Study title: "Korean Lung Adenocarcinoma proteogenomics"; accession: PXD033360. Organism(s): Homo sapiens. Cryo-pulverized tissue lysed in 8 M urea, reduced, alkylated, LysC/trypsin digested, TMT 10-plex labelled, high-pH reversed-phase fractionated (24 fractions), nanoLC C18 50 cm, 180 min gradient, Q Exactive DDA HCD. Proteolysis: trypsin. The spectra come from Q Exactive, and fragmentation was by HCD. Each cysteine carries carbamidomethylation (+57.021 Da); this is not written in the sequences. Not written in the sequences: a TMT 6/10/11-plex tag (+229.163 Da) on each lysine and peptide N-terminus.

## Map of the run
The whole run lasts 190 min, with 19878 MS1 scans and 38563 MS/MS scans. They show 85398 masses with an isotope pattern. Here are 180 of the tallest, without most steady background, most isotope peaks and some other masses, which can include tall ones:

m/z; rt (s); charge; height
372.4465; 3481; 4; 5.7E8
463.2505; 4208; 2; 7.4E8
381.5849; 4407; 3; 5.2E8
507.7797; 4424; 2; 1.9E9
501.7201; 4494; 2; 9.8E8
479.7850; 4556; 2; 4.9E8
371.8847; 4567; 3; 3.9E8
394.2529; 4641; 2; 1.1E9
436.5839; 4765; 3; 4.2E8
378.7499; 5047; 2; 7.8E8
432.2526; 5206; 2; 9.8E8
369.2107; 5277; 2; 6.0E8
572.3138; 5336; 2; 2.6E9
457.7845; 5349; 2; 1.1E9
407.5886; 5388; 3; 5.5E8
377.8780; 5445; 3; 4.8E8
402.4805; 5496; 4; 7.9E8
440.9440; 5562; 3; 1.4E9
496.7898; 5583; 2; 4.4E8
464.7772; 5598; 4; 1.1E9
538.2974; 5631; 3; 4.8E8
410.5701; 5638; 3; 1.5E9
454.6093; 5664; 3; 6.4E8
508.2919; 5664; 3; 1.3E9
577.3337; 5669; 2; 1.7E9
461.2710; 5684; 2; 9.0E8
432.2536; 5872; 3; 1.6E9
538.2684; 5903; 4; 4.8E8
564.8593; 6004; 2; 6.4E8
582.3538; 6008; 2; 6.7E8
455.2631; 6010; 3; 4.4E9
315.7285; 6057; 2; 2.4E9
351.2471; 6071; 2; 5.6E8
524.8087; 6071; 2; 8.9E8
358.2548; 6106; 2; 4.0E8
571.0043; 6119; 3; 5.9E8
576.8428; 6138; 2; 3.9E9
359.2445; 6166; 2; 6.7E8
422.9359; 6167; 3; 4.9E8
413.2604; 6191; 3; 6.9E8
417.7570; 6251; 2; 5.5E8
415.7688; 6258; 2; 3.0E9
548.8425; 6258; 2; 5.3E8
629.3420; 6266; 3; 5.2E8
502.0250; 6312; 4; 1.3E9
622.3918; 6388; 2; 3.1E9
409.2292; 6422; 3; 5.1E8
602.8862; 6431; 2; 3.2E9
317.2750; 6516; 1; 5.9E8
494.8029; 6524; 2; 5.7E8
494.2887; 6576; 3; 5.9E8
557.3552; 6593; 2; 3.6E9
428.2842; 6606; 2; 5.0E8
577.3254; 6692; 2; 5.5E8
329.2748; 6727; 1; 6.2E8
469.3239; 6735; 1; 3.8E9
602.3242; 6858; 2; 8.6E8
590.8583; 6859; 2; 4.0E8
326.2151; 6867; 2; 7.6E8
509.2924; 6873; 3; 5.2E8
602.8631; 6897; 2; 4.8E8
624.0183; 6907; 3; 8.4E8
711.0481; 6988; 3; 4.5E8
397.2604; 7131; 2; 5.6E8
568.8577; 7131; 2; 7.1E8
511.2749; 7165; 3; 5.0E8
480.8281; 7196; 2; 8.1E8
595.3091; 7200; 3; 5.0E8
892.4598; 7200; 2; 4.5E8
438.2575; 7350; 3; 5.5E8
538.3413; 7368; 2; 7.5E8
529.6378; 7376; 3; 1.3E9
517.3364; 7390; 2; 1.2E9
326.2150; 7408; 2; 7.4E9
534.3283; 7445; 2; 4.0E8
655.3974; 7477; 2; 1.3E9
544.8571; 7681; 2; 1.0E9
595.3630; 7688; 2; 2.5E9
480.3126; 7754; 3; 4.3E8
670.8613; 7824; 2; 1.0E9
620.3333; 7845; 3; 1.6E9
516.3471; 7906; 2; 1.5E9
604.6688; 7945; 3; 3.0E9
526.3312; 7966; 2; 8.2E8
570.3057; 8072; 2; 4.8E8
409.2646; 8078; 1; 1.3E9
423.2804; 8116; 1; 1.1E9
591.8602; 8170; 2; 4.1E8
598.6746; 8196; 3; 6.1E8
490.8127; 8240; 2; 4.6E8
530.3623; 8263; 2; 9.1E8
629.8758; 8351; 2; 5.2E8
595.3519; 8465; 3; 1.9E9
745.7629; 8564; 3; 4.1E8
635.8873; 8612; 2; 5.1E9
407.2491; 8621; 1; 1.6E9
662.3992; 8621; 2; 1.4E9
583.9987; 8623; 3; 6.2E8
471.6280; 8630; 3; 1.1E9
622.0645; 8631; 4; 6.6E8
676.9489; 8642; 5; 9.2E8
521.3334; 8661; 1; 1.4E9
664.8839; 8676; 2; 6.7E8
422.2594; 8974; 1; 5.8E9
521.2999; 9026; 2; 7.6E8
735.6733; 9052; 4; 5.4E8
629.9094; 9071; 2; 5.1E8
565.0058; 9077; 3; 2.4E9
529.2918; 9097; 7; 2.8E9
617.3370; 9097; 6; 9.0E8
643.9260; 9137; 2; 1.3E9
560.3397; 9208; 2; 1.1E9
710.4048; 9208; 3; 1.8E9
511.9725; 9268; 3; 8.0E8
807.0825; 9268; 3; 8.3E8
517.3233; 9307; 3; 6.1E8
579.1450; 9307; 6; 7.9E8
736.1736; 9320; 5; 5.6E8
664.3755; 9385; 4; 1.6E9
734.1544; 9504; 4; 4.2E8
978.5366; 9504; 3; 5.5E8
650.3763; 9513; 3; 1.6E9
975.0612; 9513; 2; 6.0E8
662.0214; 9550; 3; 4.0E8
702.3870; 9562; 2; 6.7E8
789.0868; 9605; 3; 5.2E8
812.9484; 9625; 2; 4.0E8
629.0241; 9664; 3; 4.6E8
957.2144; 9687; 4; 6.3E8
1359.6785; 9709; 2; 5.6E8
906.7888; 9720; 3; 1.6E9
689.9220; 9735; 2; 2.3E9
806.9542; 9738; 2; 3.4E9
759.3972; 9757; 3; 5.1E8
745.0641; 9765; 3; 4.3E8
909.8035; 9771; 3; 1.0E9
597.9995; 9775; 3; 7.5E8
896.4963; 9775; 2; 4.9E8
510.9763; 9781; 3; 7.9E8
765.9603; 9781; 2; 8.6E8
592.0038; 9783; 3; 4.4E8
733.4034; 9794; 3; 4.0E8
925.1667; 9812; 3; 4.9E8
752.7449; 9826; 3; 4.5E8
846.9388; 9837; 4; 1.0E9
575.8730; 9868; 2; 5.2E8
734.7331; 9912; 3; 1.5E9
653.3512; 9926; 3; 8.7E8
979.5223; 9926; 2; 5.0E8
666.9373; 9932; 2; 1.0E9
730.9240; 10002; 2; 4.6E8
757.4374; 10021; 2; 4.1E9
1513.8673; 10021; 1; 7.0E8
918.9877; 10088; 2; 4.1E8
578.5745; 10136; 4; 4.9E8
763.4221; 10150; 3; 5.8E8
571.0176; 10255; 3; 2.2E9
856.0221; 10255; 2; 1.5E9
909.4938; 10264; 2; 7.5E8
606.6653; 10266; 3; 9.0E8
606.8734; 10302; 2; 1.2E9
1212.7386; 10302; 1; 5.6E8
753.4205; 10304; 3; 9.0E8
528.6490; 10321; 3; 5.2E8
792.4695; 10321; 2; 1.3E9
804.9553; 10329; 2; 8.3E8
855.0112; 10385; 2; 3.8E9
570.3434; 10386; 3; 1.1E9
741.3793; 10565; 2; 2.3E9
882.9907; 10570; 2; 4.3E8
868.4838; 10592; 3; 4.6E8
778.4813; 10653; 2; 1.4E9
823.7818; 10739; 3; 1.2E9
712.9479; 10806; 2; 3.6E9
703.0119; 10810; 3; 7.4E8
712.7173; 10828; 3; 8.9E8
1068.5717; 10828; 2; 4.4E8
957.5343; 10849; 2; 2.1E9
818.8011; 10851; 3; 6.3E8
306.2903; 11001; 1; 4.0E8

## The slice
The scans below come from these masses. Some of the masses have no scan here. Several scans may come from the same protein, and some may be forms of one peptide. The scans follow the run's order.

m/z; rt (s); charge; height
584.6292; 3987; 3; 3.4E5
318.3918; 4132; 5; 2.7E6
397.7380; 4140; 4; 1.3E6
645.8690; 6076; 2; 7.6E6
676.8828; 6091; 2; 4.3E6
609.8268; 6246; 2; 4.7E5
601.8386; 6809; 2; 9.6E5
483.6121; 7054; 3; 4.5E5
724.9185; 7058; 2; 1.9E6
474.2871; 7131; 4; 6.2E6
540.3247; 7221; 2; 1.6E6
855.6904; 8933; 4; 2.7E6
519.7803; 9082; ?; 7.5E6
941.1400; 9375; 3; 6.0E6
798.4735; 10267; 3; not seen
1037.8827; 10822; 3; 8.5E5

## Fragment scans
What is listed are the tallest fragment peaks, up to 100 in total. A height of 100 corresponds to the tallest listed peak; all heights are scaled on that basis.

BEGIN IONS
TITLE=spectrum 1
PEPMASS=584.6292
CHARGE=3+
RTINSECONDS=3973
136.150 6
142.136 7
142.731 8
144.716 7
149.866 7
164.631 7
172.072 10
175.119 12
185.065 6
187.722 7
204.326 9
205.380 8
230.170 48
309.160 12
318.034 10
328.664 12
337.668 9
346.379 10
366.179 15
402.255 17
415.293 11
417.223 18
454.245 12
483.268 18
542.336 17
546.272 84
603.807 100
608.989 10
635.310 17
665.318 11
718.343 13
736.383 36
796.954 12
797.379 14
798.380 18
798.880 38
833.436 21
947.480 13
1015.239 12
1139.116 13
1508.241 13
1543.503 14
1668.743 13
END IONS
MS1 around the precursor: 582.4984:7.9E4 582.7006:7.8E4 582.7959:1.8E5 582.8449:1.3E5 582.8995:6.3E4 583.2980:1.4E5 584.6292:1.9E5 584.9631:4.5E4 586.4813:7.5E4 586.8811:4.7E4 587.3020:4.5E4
Candidate: SGGDAGGGGGPGGRGPGPR
Probability: 90%
Source protein: Isoform 2 of NEDD8-conjugating enzyme Ubc12 (UBE2M, P61081-2)
Assignments:
y15^2+	603.807
b4	546.272
whole tag	230.170
y8-17	736.383
y9-17	833.436
y9-17^2+	417.223
y5	483.268
b14^2+	635.310
y18^2+	718.343
y11-17	947.480
y10^2+	454.245
y1	175.119
int GGG	172.072

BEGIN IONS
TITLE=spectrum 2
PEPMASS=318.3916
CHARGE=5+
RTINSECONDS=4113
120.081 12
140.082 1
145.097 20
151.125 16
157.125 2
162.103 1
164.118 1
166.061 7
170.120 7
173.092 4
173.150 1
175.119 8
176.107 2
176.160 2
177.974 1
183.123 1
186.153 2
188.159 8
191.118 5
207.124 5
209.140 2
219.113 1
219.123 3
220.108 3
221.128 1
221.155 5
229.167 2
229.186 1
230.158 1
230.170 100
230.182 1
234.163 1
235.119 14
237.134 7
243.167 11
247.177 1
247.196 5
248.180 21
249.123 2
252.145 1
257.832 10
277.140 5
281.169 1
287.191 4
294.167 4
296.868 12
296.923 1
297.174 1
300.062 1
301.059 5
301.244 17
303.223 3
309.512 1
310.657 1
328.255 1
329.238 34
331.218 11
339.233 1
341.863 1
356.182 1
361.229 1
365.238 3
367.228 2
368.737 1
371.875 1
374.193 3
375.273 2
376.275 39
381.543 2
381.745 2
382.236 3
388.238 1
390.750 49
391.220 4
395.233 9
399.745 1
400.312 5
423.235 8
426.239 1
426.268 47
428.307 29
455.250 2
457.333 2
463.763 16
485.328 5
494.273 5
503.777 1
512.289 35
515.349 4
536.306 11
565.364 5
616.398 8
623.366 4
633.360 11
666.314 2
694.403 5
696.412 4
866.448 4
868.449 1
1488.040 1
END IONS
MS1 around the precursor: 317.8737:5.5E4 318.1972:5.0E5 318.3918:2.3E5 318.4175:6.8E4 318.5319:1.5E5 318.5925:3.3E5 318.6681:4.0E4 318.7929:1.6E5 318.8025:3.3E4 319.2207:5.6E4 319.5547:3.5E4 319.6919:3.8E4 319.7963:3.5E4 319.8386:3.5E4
Candidate: VVHPHRPCK
Probability: 99%
Source protein: Unconventional myosin-Ic (MYO1C, O00159)
Assignments:
whole tag	230.170
y1	376.275
y6^2+	512.289
b1	329.238
b2	428.307
a1	301.244
y5^2+	463.763
y2	536.306
y3	633.360
y4^2+	395.233
b3	565.364
a2	400.312
int PHR	391.220
y5-17^2+	455.250
y6-17^2+	503.777
y5^3+	309.512
y6^3+	341.863

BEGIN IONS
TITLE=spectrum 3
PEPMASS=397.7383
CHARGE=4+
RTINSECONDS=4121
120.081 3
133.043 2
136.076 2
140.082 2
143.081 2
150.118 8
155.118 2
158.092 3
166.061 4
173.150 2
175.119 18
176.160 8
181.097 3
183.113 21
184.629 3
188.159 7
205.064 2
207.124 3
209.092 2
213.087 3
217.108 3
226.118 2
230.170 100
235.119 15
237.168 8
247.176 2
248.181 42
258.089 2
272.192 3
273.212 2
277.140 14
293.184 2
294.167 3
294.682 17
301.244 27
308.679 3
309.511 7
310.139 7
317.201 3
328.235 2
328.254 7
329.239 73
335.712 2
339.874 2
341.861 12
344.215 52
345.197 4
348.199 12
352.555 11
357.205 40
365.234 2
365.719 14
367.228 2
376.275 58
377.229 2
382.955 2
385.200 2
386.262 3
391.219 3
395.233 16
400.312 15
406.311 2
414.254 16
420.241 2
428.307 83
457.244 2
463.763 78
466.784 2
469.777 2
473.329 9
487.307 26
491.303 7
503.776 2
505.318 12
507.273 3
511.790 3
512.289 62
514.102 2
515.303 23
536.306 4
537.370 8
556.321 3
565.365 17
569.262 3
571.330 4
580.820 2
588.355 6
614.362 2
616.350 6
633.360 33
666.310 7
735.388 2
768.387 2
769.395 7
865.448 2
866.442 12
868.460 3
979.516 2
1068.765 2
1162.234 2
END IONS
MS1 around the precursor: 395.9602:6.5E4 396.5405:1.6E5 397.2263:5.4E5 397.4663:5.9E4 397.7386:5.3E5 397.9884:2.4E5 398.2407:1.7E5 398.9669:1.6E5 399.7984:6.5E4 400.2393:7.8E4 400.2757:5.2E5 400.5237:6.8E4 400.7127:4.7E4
The same neutral mass as scan 2, in a different charge state and at about the same time. The peaks in common include scan 2's y1, y2, y3, y4^2+, y5^2+, y5^3+, y6^2+ and y6^3+.
Candidate: VVHPHRPCK
Probability: 99%
Source protein: Unconventional myosin-Ic (MYO1C, O00159)
Assignments:
whole tag	230.170
b2	428.307
y5^2+	463.763
b1	329.239
y6^2+	512.289
y1	376.275
y3	633.360
a1	301.244
b3	565.365
y4^2+	395.233
a2	400.312
int HP	235.119
y6^3+	341.861
a3	537.370
y5^3+	309.511
y2	536.306
int PHR	391.219
int HR	294.167
int HP-28	207.124
y7^2+	580.820
y6-17^2+	503.776
b6-17^2+	469.777
C(cam) immonium	133.043
int PC	258.089

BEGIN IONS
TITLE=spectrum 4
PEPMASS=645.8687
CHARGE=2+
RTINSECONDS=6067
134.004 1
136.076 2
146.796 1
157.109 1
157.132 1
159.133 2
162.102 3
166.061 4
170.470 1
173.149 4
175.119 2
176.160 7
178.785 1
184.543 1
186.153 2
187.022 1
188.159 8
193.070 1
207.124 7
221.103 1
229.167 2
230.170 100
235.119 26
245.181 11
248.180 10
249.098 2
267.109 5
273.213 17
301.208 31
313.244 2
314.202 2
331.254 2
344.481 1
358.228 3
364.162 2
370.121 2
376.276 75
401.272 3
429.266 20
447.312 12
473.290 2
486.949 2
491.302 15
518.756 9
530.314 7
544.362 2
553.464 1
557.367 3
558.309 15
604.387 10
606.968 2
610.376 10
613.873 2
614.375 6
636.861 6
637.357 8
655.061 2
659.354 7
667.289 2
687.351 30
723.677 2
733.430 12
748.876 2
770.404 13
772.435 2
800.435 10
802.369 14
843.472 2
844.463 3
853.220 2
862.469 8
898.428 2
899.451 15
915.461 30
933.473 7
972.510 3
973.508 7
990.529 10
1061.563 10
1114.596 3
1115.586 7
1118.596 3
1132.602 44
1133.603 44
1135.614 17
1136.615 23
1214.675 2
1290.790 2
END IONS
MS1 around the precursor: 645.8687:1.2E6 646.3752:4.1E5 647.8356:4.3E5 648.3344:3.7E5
Candidate: AQEEIDK
Probability: 99%
Source protein: Flavin-containing monooxygenase 5 (FMO5, P49326)
Assignments:
whole tag	230.170
y1	376.276
b1	301.208
b6	915.461
b4	687.351
b2	429.266
a1	273.213
y2	491.302
b3	558.309
y4	733.430
b5	800.435
y3	604.387
y6	990.529
parent-17^2+	637.357
y5	862.469
y6-17	973.508
a4	659.354
a3	530.314
parent-18^2+	636.861
a2	401.272
y5-18	844.463
a5	772.435
b6-17	898.428
y2-18	473.290

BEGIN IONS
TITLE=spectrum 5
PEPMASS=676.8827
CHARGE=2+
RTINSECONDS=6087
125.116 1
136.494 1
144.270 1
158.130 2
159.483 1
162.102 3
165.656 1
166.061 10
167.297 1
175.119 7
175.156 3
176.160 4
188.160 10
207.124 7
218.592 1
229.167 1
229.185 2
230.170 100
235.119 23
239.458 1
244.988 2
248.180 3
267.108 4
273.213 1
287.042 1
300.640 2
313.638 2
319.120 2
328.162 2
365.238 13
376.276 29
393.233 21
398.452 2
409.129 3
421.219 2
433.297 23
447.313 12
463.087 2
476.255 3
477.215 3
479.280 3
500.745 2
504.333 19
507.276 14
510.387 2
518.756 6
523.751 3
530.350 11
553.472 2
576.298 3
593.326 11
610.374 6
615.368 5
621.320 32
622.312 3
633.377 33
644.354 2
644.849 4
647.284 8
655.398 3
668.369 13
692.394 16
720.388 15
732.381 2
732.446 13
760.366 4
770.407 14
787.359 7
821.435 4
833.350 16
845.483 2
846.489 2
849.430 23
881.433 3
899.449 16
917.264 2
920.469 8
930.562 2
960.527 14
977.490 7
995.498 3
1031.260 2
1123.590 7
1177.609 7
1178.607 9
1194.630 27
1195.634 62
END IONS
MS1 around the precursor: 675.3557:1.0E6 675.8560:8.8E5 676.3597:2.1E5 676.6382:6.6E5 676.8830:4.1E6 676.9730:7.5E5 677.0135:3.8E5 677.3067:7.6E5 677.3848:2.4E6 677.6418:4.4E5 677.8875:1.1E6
Candidate: YNNVEAGK
Probability: 99%
Source protein: Hydroxymethylglutaryl-CoA synthase, mitochondrial (HMGCS2, P54868)
Assignments:
whole tag	230.170
y4	633.377
b3	621.320
y1	376.276
y2	433.297
b5	849.430
b1	393.233
y3	504.333
a4	692.394
b4	720.388
y7	960.527
b2	507.276
y5	732.446
a1	365.238
parent-17^2+	668.369
a3	593.326
b6	920.469
b7	977.490
y4-18	615.368
a5	821.435
a2	479.280
y6	846.489
int NNV	328.162

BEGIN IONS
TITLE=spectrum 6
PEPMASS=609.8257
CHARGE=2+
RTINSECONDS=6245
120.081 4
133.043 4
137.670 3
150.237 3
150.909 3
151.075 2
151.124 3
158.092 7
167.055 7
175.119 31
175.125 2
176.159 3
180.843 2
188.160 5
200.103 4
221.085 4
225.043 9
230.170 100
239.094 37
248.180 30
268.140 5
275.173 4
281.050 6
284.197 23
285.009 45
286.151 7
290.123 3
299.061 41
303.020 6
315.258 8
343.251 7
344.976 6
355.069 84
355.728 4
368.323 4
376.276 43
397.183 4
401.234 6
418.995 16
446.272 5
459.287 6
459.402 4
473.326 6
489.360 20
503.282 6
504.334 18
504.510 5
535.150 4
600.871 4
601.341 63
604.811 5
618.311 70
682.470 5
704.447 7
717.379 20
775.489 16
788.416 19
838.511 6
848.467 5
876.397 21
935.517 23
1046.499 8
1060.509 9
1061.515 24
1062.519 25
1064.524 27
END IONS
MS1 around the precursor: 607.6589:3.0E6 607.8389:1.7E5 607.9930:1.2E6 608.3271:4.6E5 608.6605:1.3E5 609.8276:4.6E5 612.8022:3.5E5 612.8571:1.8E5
Candidate: LCDVAQQR
Probability: 75%
Source protein: Non-homologous end joining factor IFFO1 (IFFO1, Q0D2I5) (or a close relative), if the peptide is right
Assignments:
whole tag	230.170
b3	618.311
y5	601.341
y1	175.119
y7	876.397
b4	717.379
b5	788.416
a1	315.258
y2-17	286.151
b1	343.251
y1-17	158.092
b2	503.282
C(cam) immonium	133.043

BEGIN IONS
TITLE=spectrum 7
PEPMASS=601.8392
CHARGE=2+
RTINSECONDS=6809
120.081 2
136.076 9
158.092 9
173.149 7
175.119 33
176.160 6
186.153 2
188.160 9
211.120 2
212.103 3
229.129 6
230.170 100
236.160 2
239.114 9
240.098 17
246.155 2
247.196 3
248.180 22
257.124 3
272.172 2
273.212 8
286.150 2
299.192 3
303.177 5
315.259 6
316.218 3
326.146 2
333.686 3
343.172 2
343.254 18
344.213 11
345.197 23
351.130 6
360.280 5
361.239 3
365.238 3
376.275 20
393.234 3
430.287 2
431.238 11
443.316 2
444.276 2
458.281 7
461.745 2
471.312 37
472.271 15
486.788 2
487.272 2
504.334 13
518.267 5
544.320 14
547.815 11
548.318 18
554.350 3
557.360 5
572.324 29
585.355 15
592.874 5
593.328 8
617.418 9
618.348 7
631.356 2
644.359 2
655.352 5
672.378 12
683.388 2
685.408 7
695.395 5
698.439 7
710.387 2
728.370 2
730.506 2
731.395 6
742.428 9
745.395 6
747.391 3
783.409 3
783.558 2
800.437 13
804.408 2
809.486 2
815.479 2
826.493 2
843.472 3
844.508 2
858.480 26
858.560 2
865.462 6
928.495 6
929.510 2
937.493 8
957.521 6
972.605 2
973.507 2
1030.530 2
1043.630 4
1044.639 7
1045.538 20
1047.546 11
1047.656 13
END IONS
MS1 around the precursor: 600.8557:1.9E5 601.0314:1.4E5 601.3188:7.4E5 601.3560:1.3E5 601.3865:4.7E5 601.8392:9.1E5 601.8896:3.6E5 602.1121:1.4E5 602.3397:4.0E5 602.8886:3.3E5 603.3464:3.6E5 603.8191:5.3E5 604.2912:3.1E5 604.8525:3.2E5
Candidate: DLNLGTNAR
Probability: 99%
Source protein: Up-regulator of cell proliferation (URGCP, Q8TCY9)
Assignments:
whole tag	230.170
y1	175.119
b3	572.324
y8	858.480
b1	345.197
b5	742.428
y1-17	158.092
parent-17^2+	593.328
b2	458.281
b4	685.408
y7	745.395
b7	957.521
y2-17	229.129
y5	518.267
b6	843.472
y3-17	343.172
a6	815.479
y2	246.155
a2	430.287
y7-17	728.370
y6	631.356

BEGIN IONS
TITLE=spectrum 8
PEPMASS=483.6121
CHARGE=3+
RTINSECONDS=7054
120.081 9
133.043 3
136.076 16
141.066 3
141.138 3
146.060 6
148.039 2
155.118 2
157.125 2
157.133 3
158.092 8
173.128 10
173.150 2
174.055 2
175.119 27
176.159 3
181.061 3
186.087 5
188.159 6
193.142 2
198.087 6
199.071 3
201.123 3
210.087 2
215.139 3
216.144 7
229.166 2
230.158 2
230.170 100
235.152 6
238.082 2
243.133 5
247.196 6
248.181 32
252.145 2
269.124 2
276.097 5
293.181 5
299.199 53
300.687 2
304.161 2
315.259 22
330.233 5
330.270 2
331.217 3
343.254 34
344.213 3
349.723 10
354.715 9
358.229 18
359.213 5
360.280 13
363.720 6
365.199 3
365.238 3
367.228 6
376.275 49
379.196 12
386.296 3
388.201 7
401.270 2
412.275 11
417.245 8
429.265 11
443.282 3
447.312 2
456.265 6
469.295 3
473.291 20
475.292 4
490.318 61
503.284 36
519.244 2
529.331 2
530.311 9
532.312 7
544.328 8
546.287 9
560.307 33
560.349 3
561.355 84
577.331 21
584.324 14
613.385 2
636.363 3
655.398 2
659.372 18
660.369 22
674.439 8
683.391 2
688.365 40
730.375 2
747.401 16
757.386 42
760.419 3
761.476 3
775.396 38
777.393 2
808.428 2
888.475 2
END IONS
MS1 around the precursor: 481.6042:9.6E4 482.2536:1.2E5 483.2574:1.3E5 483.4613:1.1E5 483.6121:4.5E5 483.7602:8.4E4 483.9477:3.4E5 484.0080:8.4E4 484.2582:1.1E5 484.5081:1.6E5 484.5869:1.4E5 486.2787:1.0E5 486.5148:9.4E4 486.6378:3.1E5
Candidate: ICGQSLANK
Probability: 90%
Source protein: Flavin-containing monooxygenase 5 (FMO5, P49326)
Assignments:
whole tag	230.170
y3	561.355
y2	490.318
y1	376.275
b5-18	757.386
b4	688.365
b5	775.396
b2	503.284
b1	343.254
b3	560.307
a4	660.369
a1	315.259
y2-17	473.291
a5	747.401
int SL-28	173.128
y4	674.439
int GQ-28	158.092
y3-17	544.328
a3	532.312
int GQ	186.087
a2	475.292
int SL	201.123
y5	761.476
C(cam) immonium	133.043
b6	888.475

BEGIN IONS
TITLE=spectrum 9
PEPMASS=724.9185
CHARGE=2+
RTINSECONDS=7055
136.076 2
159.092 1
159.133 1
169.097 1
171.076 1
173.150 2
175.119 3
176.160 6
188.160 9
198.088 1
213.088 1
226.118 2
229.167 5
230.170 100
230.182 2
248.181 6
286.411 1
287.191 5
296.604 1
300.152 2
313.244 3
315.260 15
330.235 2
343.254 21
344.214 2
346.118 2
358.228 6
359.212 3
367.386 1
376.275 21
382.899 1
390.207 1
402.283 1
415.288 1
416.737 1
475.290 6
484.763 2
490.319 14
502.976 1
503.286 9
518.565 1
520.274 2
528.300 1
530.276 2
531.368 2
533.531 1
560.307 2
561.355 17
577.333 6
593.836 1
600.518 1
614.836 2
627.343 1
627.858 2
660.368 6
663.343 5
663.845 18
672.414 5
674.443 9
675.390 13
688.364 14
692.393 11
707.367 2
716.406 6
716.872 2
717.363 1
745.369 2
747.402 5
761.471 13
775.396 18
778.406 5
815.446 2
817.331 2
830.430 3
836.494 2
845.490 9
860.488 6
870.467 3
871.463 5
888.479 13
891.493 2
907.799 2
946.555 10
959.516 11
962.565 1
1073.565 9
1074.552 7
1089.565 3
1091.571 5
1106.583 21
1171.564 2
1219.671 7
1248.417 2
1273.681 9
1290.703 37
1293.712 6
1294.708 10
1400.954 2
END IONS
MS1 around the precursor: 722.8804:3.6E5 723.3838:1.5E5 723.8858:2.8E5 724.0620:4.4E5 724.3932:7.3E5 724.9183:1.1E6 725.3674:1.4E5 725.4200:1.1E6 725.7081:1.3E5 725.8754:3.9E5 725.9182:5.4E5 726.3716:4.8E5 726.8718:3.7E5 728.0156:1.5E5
The same neutral mass as scan 8, in a different charge state and at about the same time. Shared peaks include that scan's b4, b5, b6, y1, y2, y3, y4 and y5.
Candidate: ICGQSLANK
Probability: 99%
Source protein: Flavin-containing monooxygenase 5 (FMO5, P49326)
Assignments:
whole tag	230.170
b1	343.254
y8	1106.583
y1	376.275
b5	775.396
y3	561.355
a1	315.260
y2	490.319
b4	688.364
b6	888.479
y5	761.471
b7	959.516
y7	946.555
b2	503.286
b8	1073.565
y4	674.443
a6	860.488
parent-17^2+	716.406
a4	660.368
a2	475.290
b6-17	871.463
a5	747.402
b6-18	870.467
y8-17	1089.565
b3	560.307
int CGQ	346.118

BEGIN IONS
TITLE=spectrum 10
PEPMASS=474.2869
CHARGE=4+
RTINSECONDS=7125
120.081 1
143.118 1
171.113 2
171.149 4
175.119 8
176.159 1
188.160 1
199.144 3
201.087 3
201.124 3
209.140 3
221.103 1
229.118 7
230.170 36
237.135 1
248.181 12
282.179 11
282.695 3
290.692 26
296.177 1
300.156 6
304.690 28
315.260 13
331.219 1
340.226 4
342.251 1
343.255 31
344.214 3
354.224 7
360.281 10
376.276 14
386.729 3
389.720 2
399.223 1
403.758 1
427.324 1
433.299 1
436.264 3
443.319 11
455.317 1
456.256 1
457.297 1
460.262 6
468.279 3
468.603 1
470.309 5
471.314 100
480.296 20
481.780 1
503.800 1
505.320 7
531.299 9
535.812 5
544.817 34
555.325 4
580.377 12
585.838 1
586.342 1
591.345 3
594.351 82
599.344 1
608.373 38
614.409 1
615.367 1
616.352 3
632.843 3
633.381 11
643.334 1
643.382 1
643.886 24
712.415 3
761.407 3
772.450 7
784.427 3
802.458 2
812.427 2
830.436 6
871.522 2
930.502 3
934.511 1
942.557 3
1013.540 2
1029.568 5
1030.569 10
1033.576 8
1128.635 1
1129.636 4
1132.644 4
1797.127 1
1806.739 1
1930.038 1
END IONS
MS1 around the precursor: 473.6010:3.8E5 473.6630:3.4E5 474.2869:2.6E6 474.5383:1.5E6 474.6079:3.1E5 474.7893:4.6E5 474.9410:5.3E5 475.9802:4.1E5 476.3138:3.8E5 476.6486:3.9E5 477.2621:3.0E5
Candidate: IQHVVEAVRQEK
Probability: 99%
Source protein: Golgin subfamily B member 1 (GOLGB1, Q14789)
Assignments:
b2	471.314
y8^2+	594.351
b3	608.373
whole tag	230.170
y7^2+	544.817
b1	343.255
b3^2+	304.690
y9^2+	643.886
y6^2+	480.296
y1	376.276
a1	315.260
a3	580.377
a2	443.319
y3	633.381
b4^2+	354.224
y4-17	772.450
y2	505.320
int VE	229.118
int VEA	300.156
y7-18^2+	535.812
int VV-28	171.149
int EA	201.087
y3-17	616.352
y10^2+	712.415
y4-17^2+	386.729
y6-17	942.557
int VV	199.144
b6^2+	468.279
int HV-28	209.140
int VE-28	201.124
b3-17	591.345
y5-17^2+	436.264
int AV	171.113
y5-17	871.522
int HV	237.135
b5^2+	403.758
int VVEA	399.223
int EAVR	456.256
y3-18	615.367
y8-17^2+ M+1	586.342
y8-17^2+	585.838
int AV-28	143.118
b7^2+	503.800
b3-17^2+	296.177

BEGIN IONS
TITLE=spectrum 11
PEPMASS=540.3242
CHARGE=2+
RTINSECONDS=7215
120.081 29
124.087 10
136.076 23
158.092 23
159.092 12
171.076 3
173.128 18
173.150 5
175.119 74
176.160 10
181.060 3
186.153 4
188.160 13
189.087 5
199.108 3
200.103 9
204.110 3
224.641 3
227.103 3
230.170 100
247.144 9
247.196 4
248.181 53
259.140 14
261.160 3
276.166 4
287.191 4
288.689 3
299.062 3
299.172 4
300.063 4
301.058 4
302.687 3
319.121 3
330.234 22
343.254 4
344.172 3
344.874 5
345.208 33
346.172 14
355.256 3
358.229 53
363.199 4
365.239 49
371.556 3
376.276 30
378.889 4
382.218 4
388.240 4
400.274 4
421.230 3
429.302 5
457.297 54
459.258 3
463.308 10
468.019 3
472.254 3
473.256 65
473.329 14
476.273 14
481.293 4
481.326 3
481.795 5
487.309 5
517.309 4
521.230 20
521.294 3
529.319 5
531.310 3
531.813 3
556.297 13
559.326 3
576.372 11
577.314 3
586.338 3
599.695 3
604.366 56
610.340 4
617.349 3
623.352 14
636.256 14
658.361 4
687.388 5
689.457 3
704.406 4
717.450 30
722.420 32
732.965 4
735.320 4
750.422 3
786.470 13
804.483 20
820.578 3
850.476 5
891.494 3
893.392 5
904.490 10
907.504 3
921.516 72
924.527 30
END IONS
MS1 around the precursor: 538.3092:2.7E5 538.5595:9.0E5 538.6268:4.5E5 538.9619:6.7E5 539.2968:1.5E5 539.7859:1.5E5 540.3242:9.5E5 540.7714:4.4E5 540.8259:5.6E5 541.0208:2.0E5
Candidate: QVFLSTR
Probability: 85%
Lower-ranked matches: QVFISTR 10%
Source protein: Flavin-containing monooxygenase 5 (FMO5, P49326) (or a close relative)
Assignments, taking the likeliest candidate:
whole tag	230.170
y1	175.119
b3	604.366
b2	457.297
b1	358.229
y6	722.420
b4	717.450
F immonium	120.081
y1-17	158.092
a1	330.234
b5	804.483
y2-17	259.140
y3-17	346.172
y5	623.352
b5-18	786.470
a3	576.372
a2	429.302
y3	363.199
y6-18	704.406
y2	276.166
a4	689.457
parent-17^2+	531.813
y4-17	459.258

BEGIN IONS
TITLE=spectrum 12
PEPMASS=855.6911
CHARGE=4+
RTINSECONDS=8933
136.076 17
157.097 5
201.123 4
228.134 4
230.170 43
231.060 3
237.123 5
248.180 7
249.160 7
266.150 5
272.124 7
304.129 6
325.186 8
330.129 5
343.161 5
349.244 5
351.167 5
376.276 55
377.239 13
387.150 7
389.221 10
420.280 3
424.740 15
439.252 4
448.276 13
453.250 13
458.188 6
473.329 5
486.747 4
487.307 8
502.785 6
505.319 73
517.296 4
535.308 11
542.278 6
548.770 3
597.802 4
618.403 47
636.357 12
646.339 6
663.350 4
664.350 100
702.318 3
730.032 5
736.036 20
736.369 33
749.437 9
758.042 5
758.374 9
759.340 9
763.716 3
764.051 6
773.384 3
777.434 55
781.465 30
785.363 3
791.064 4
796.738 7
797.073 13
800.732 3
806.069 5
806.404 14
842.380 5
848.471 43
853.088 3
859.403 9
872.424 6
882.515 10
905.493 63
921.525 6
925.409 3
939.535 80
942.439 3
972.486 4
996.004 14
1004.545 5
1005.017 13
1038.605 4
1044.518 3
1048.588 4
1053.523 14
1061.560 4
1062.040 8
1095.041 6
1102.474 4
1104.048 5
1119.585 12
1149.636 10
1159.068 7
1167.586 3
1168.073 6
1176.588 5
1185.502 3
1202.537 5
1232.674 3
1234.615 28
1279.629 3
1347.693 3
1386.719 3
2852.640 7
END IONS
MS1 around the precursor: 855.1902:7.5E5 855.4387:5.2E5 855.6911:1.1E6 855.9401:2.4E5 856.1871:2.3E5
Candidate: FASEIAGVDDLGTTGRGNDM(+15.99)QVGTYIEK as its M+1 isotope
Probability: 90%
Source protein: NADH-ubiquinone oxidoreductase 75 kDa subunit, mitochondrial (NDUFS1, P28331)
Assignments:
b4	664.350
y6	939.535
y2	505.319
b7	905.493
y1	376.276
b5	777.434
y3	618.403
whole tag	230.170
b6	848.471
y4	781.465
b10	1234.615
Y immonium	136.076
b18^2+	996.004
b19^2+	1053.523
b2	448.276
b1	377.239
b9	1119.585
a4	636.357
b3	535.308
y5	882.515
y8-17	1149.636
a5	749.437
y2-18	487.307
int GVDD	387.150
int GVD	272.124
b4-18	646.339
y6-18	921.525
int VDD	330.129
int GV	157.097
int AGVD	343.161
a1	349.244
y7	1038.605
b3-18	517.296
int QV	228.134
a2	420.280
b11	1347.693
int DD	231.060
b19-18^2+	1044.518
b12-18	1386.719

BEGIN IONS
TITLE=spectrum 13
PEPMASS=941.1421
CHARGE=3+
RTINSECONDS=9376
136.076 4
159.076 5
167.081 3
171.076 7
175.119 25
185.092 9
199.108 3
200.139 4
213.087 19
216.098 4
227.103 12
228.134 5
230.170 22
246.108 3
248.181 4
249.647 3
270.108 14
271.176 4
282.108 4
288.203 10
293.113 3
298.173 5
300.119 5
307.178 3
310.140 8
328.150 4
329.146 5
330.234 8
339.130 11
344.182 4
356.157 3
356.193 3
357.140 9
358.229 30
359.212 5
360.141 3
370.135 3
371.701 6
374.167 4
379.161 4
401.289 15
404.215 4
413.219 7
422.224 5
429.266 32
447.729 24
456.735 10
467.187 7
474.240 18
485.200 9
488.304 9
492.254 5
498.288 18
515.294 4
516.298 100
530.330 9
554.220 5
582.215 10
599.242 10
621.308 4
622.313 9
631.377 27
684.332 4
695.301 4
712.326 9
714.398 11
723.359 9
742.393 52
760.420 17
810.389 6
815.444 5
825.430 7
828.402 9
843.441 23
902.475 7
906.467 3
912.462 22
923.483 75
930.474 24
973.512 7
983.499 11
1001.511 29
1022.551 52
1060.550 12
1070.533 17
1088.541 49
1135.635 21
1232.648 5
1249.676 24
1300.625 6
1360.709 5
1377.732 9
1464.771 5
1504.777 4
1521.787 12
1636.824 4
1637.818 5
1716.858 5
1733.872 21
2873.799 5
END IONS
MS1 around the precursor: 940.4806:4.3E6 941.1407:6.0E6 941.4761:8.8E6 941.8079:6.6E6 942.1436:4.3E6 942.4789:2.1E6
Candidate: QASPETSASPDGSQNLVYETELLR
Probability: 99%
Source protein: Golgin subfamily B member 1 (GOLGB1, Q14789)
Assignments:
b3	516.298
y7	923.483
b5	742.393
y8	1022.551
b9	1088.541
b2	429.266
b1	358.229
b8	1001.511
y5	631.377
y1	175.119
b7	930.474
y10	1249.676
b6	843.441
b7-18	912.462
whole tag	230.170
y9	1135.635
y15	1733.872
int PD	213.087
b3-18	498.288
y6	760.420
b9-18	1070.533
y3	401.289
int PDG	270.108
a9	1060.550
int PE	227.103
y13	1521.787
b8-18	983.499
a5	714.398
int PDGSQN	599.242
y2	288.203
int PDGSQ	485.200
int SPDG	357.140
int SP	185.092
a3	488.304
y11	1377.732
y4	530.330
int PET-18	310.140
a1	330.234
b6-18	825.430
a8	973.512
a7	902.475
b11	1300.625
int AS	159.076
y12	1464.771
a6	815.444
y11-17	1360.709
y14 M+1	1637.818
y15-17	1716.858
int NL	228.134
y10-17	1232.648
int SPD	300.119
y2-17	271.176
int TEL	344.182
int PET	328.150
y14	1636.824
y13-17	1504.777
int NL-28	200.139
int SQ	216.098
int SPD-18	282.108
Y immonium	136.076
int SP-18	167.081
int SAS	246.108
int ETE	360.141
int YE	293.113
int PE-28	199.108
int QNL	356.193

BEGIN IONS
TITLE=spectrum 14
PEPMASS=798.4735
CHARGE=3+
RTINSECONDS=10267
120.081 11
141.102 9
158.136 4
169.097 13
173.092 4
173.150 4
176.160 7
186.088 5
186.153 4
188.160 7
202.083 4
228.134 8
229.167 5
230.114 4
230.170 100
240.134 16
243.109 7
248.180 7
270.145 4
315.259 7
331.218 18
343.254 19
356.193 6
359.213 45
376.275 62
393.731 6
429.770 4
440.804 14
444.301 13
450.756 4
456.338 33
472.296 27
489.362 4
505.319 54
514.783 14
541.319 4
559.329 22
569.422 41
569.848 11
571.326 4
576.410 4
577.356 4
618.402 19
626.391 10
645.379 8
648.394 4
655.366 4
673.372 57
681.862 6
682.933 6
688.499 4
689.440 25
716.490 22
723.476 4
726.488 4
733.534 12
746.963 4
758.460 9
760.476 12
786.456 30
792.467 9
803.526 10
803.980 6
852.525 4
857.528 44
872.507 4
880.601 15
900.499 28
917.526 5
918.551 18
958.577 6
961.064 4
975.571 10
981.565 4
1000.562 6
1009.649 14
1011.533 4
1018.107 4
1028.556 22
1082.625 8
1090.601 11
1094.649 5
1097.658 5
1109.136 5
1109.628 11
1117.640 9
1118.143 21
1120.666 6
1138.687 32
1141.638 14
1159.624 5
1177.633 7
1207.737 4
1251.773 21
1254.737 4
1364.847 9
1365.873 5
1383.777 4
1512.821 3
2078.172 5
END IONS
Candidate: EISNLNQLIEEFKK as its M+1 isotope
Probability: 99%
Source protein: Golgin subfamily B member 1 (GOLGB1, Q14789)
Assignments:
whole tag	230.170
y1	376.275
b4	673.372
b1	359.213
y5	1138.687
b5	786.456
b6	900.499
b2	472.296
b7	1028.556
b3	559.329
y6	1251.773
a1	331.218
y3	880.601
b8	1141.638
y4	1009.649
y3^2+	440.804
a2	444.301
y2	733.534
y5^2+	569.848
F immonium	120.081
y6^2+	626.391
parent-17^3+	792.467
y7	1364.847
a5	758.460
int NL	228.134
a4	645.379
int NQ	243.109
b13-17^2+	1000.562
y9^2+	803.980
y5-18	1120.666
int LNQ	356.193
y7^2+	682.933
b10	1383.777
int SN	202.083
b3-18	541.319
b4-18	655.366
b7-17	1011.533
y8^2+	746.963
y12^2+	961.064
a6	872.507
b9	1254.737
b11	1512.821

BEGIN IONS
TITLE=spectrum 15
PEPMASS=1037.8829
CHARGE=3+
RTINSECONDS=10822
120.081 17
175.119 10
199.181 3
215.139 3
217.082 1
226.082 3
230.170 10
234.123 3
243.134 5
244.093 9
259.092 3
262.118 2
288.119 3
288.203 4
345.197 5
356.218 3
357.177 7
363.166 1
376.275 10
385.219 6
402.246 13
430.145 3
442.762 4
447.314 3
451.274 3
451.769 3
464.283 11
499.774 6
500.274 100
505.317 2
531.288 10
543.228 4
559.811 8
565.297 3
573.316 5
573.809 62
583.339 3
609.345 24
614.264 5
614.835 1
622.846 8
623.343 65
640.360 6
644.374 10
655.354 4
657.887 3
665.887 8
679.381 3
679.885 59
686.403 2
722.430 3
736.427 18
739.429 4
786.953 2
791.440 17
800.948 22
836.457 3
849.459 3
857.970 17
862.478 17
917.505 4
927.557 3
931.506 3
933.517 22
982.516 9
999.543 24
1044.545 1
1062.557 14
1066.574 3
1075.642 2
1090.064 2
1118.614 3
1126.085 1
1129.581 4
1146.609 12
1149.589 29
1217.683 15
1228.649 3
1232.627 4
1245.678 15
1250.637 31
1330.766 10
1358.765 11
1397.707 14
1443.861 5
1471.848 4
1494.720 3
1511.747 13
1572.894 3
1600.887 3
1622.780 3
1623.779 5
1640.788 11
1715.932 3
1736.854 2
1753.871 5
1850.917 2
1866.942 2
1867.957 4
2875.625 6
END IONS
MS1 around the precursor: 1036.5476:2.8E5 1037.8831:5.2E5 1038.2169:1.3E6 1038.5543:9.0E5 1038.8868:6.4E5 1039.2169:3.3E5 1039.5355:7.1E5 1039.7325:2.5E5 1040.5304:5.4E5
Candidate: DRVGVQDFVLLENFTSEAAFIENLR
Probability: 99%
Source protein: Unconventional myosin-Ic (MYO1C, O00159)
Assignments:
b7^2+	500.274
b9^2+	623.343
b8^2+	573.809
b10^2+	679.885
y11	1250.637
y10	1149.589
b7	999.543
y8	933.517
b12^2+	800.948
b11^2+	736.427
F immonium	120.081
b13^2+	857.970
y6	791.440
y7	862.478
a9	1217.683
b9	1245.678
y12	1397.707
y9	1062.557
y3	402.246
y13	1511.747
b8	1146.609
b10	1358.765
y14	1640.788
whole tag	230.170
y1	175.119
a10	1330.766
y4	531.288
y5	644.374
int QD	244.093
b7-17	982.516
int LEN	357.177
y3-17	385.219
b4-17	640.360
int LE	243.134
y15	1753.871
b1	345.197
b8-17	1129.581
b5-17	739.429
b6^2+	442.762
y16 M+1	1867.957
b11	1471.848
y2	288.203
y11-18	1232.627
b12	1600.887
b9-17	1228.649
b3-17	583.339
a12	1572.894
a8	1118.614
y13-17	1494.720
y14-18	1622.780
b8-17^2+	565.297
b13-17^2+	849.459
b14^2+	931.506
int LLE	356.218
int NF-28	234.123
int LE-28	215.139
int SEA	288.119
int NF	262.118
b17^2+	1090.064
y15-17	1736.854
y16	1866.942
y9-18	1044.545
int SE	217.082
b9-17^2+	614.835
int NFT	363.166

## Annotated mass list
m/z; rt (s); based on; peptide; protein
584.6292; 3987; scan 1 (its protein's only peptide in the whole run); SGGDAGGGGGPGGRGPGPR; UBE2M (rests on one peptide)
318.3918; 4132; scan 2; VVHPHRPCK; MYO1C
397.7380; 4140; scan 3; VVHPHRPCK; MYO1C
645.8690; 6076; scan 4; AQEEIDK; FMO5
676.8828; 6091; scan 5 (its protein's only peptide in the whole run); YNNVEAGK; HMGCS2 (rests on one peptide)
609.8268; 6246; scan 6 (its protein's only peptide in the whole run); LCDVAQQR (uncertain); IFFO1 (or a close relative), if the peptide is right (rests on one peptide)
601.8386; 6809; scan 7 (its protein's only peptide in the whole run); DLNLGTNAR; URGCP (rests on one peptide)
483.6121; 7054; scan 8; ICGQSLANK; FMO5
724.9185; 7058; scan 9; ICGQSLANK; FMO5
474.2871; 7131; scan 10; IQHVVEAVRQEK; GOLGB1
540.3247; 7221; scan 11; QVFLSTR; FMO5 (or a close relative)
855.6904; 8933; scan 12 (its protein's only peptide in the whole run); FASEIAGVDDLGTTGRGNDM(+15.99)QVGTYIEK as its M+1 isotope; NDUFS1 (rests on one peptide)
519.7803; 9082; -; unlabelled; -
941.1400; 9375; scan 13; QASPETSASPDGSQNLVYETELLR; GOLGB1
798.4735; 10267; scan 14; EISNLNQLIEEFKK as its M+1 isotope; GOLGB1
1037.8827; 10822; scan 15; DRVGVQDFVLLENFTSEAAFIENLR; MYO1C

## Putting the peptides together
- Scans 2, 3 and 15: 2 peptides of Unconventional myosin-Ic (MYO1C, O00159). These scans cover residues 16-24 and 44-68 of its 1063 residues.
- Scans 4, 8, 9 and 11: 3 peptides of Flavin-containing monooxygenase 5 (FMO5, P49326). These scans cover residues 210-216, 247-255 and 412-418 of its 533 residues. 1 of the peptides could also come from a close relative.
- Scans 10, 13 and 14: 3 peptides of Golgin subfamily B member 1 (GOLGB1, Q14789). These scans cover residues 717-730, 1632-1643 and 3008-3031 of its 3259 residues.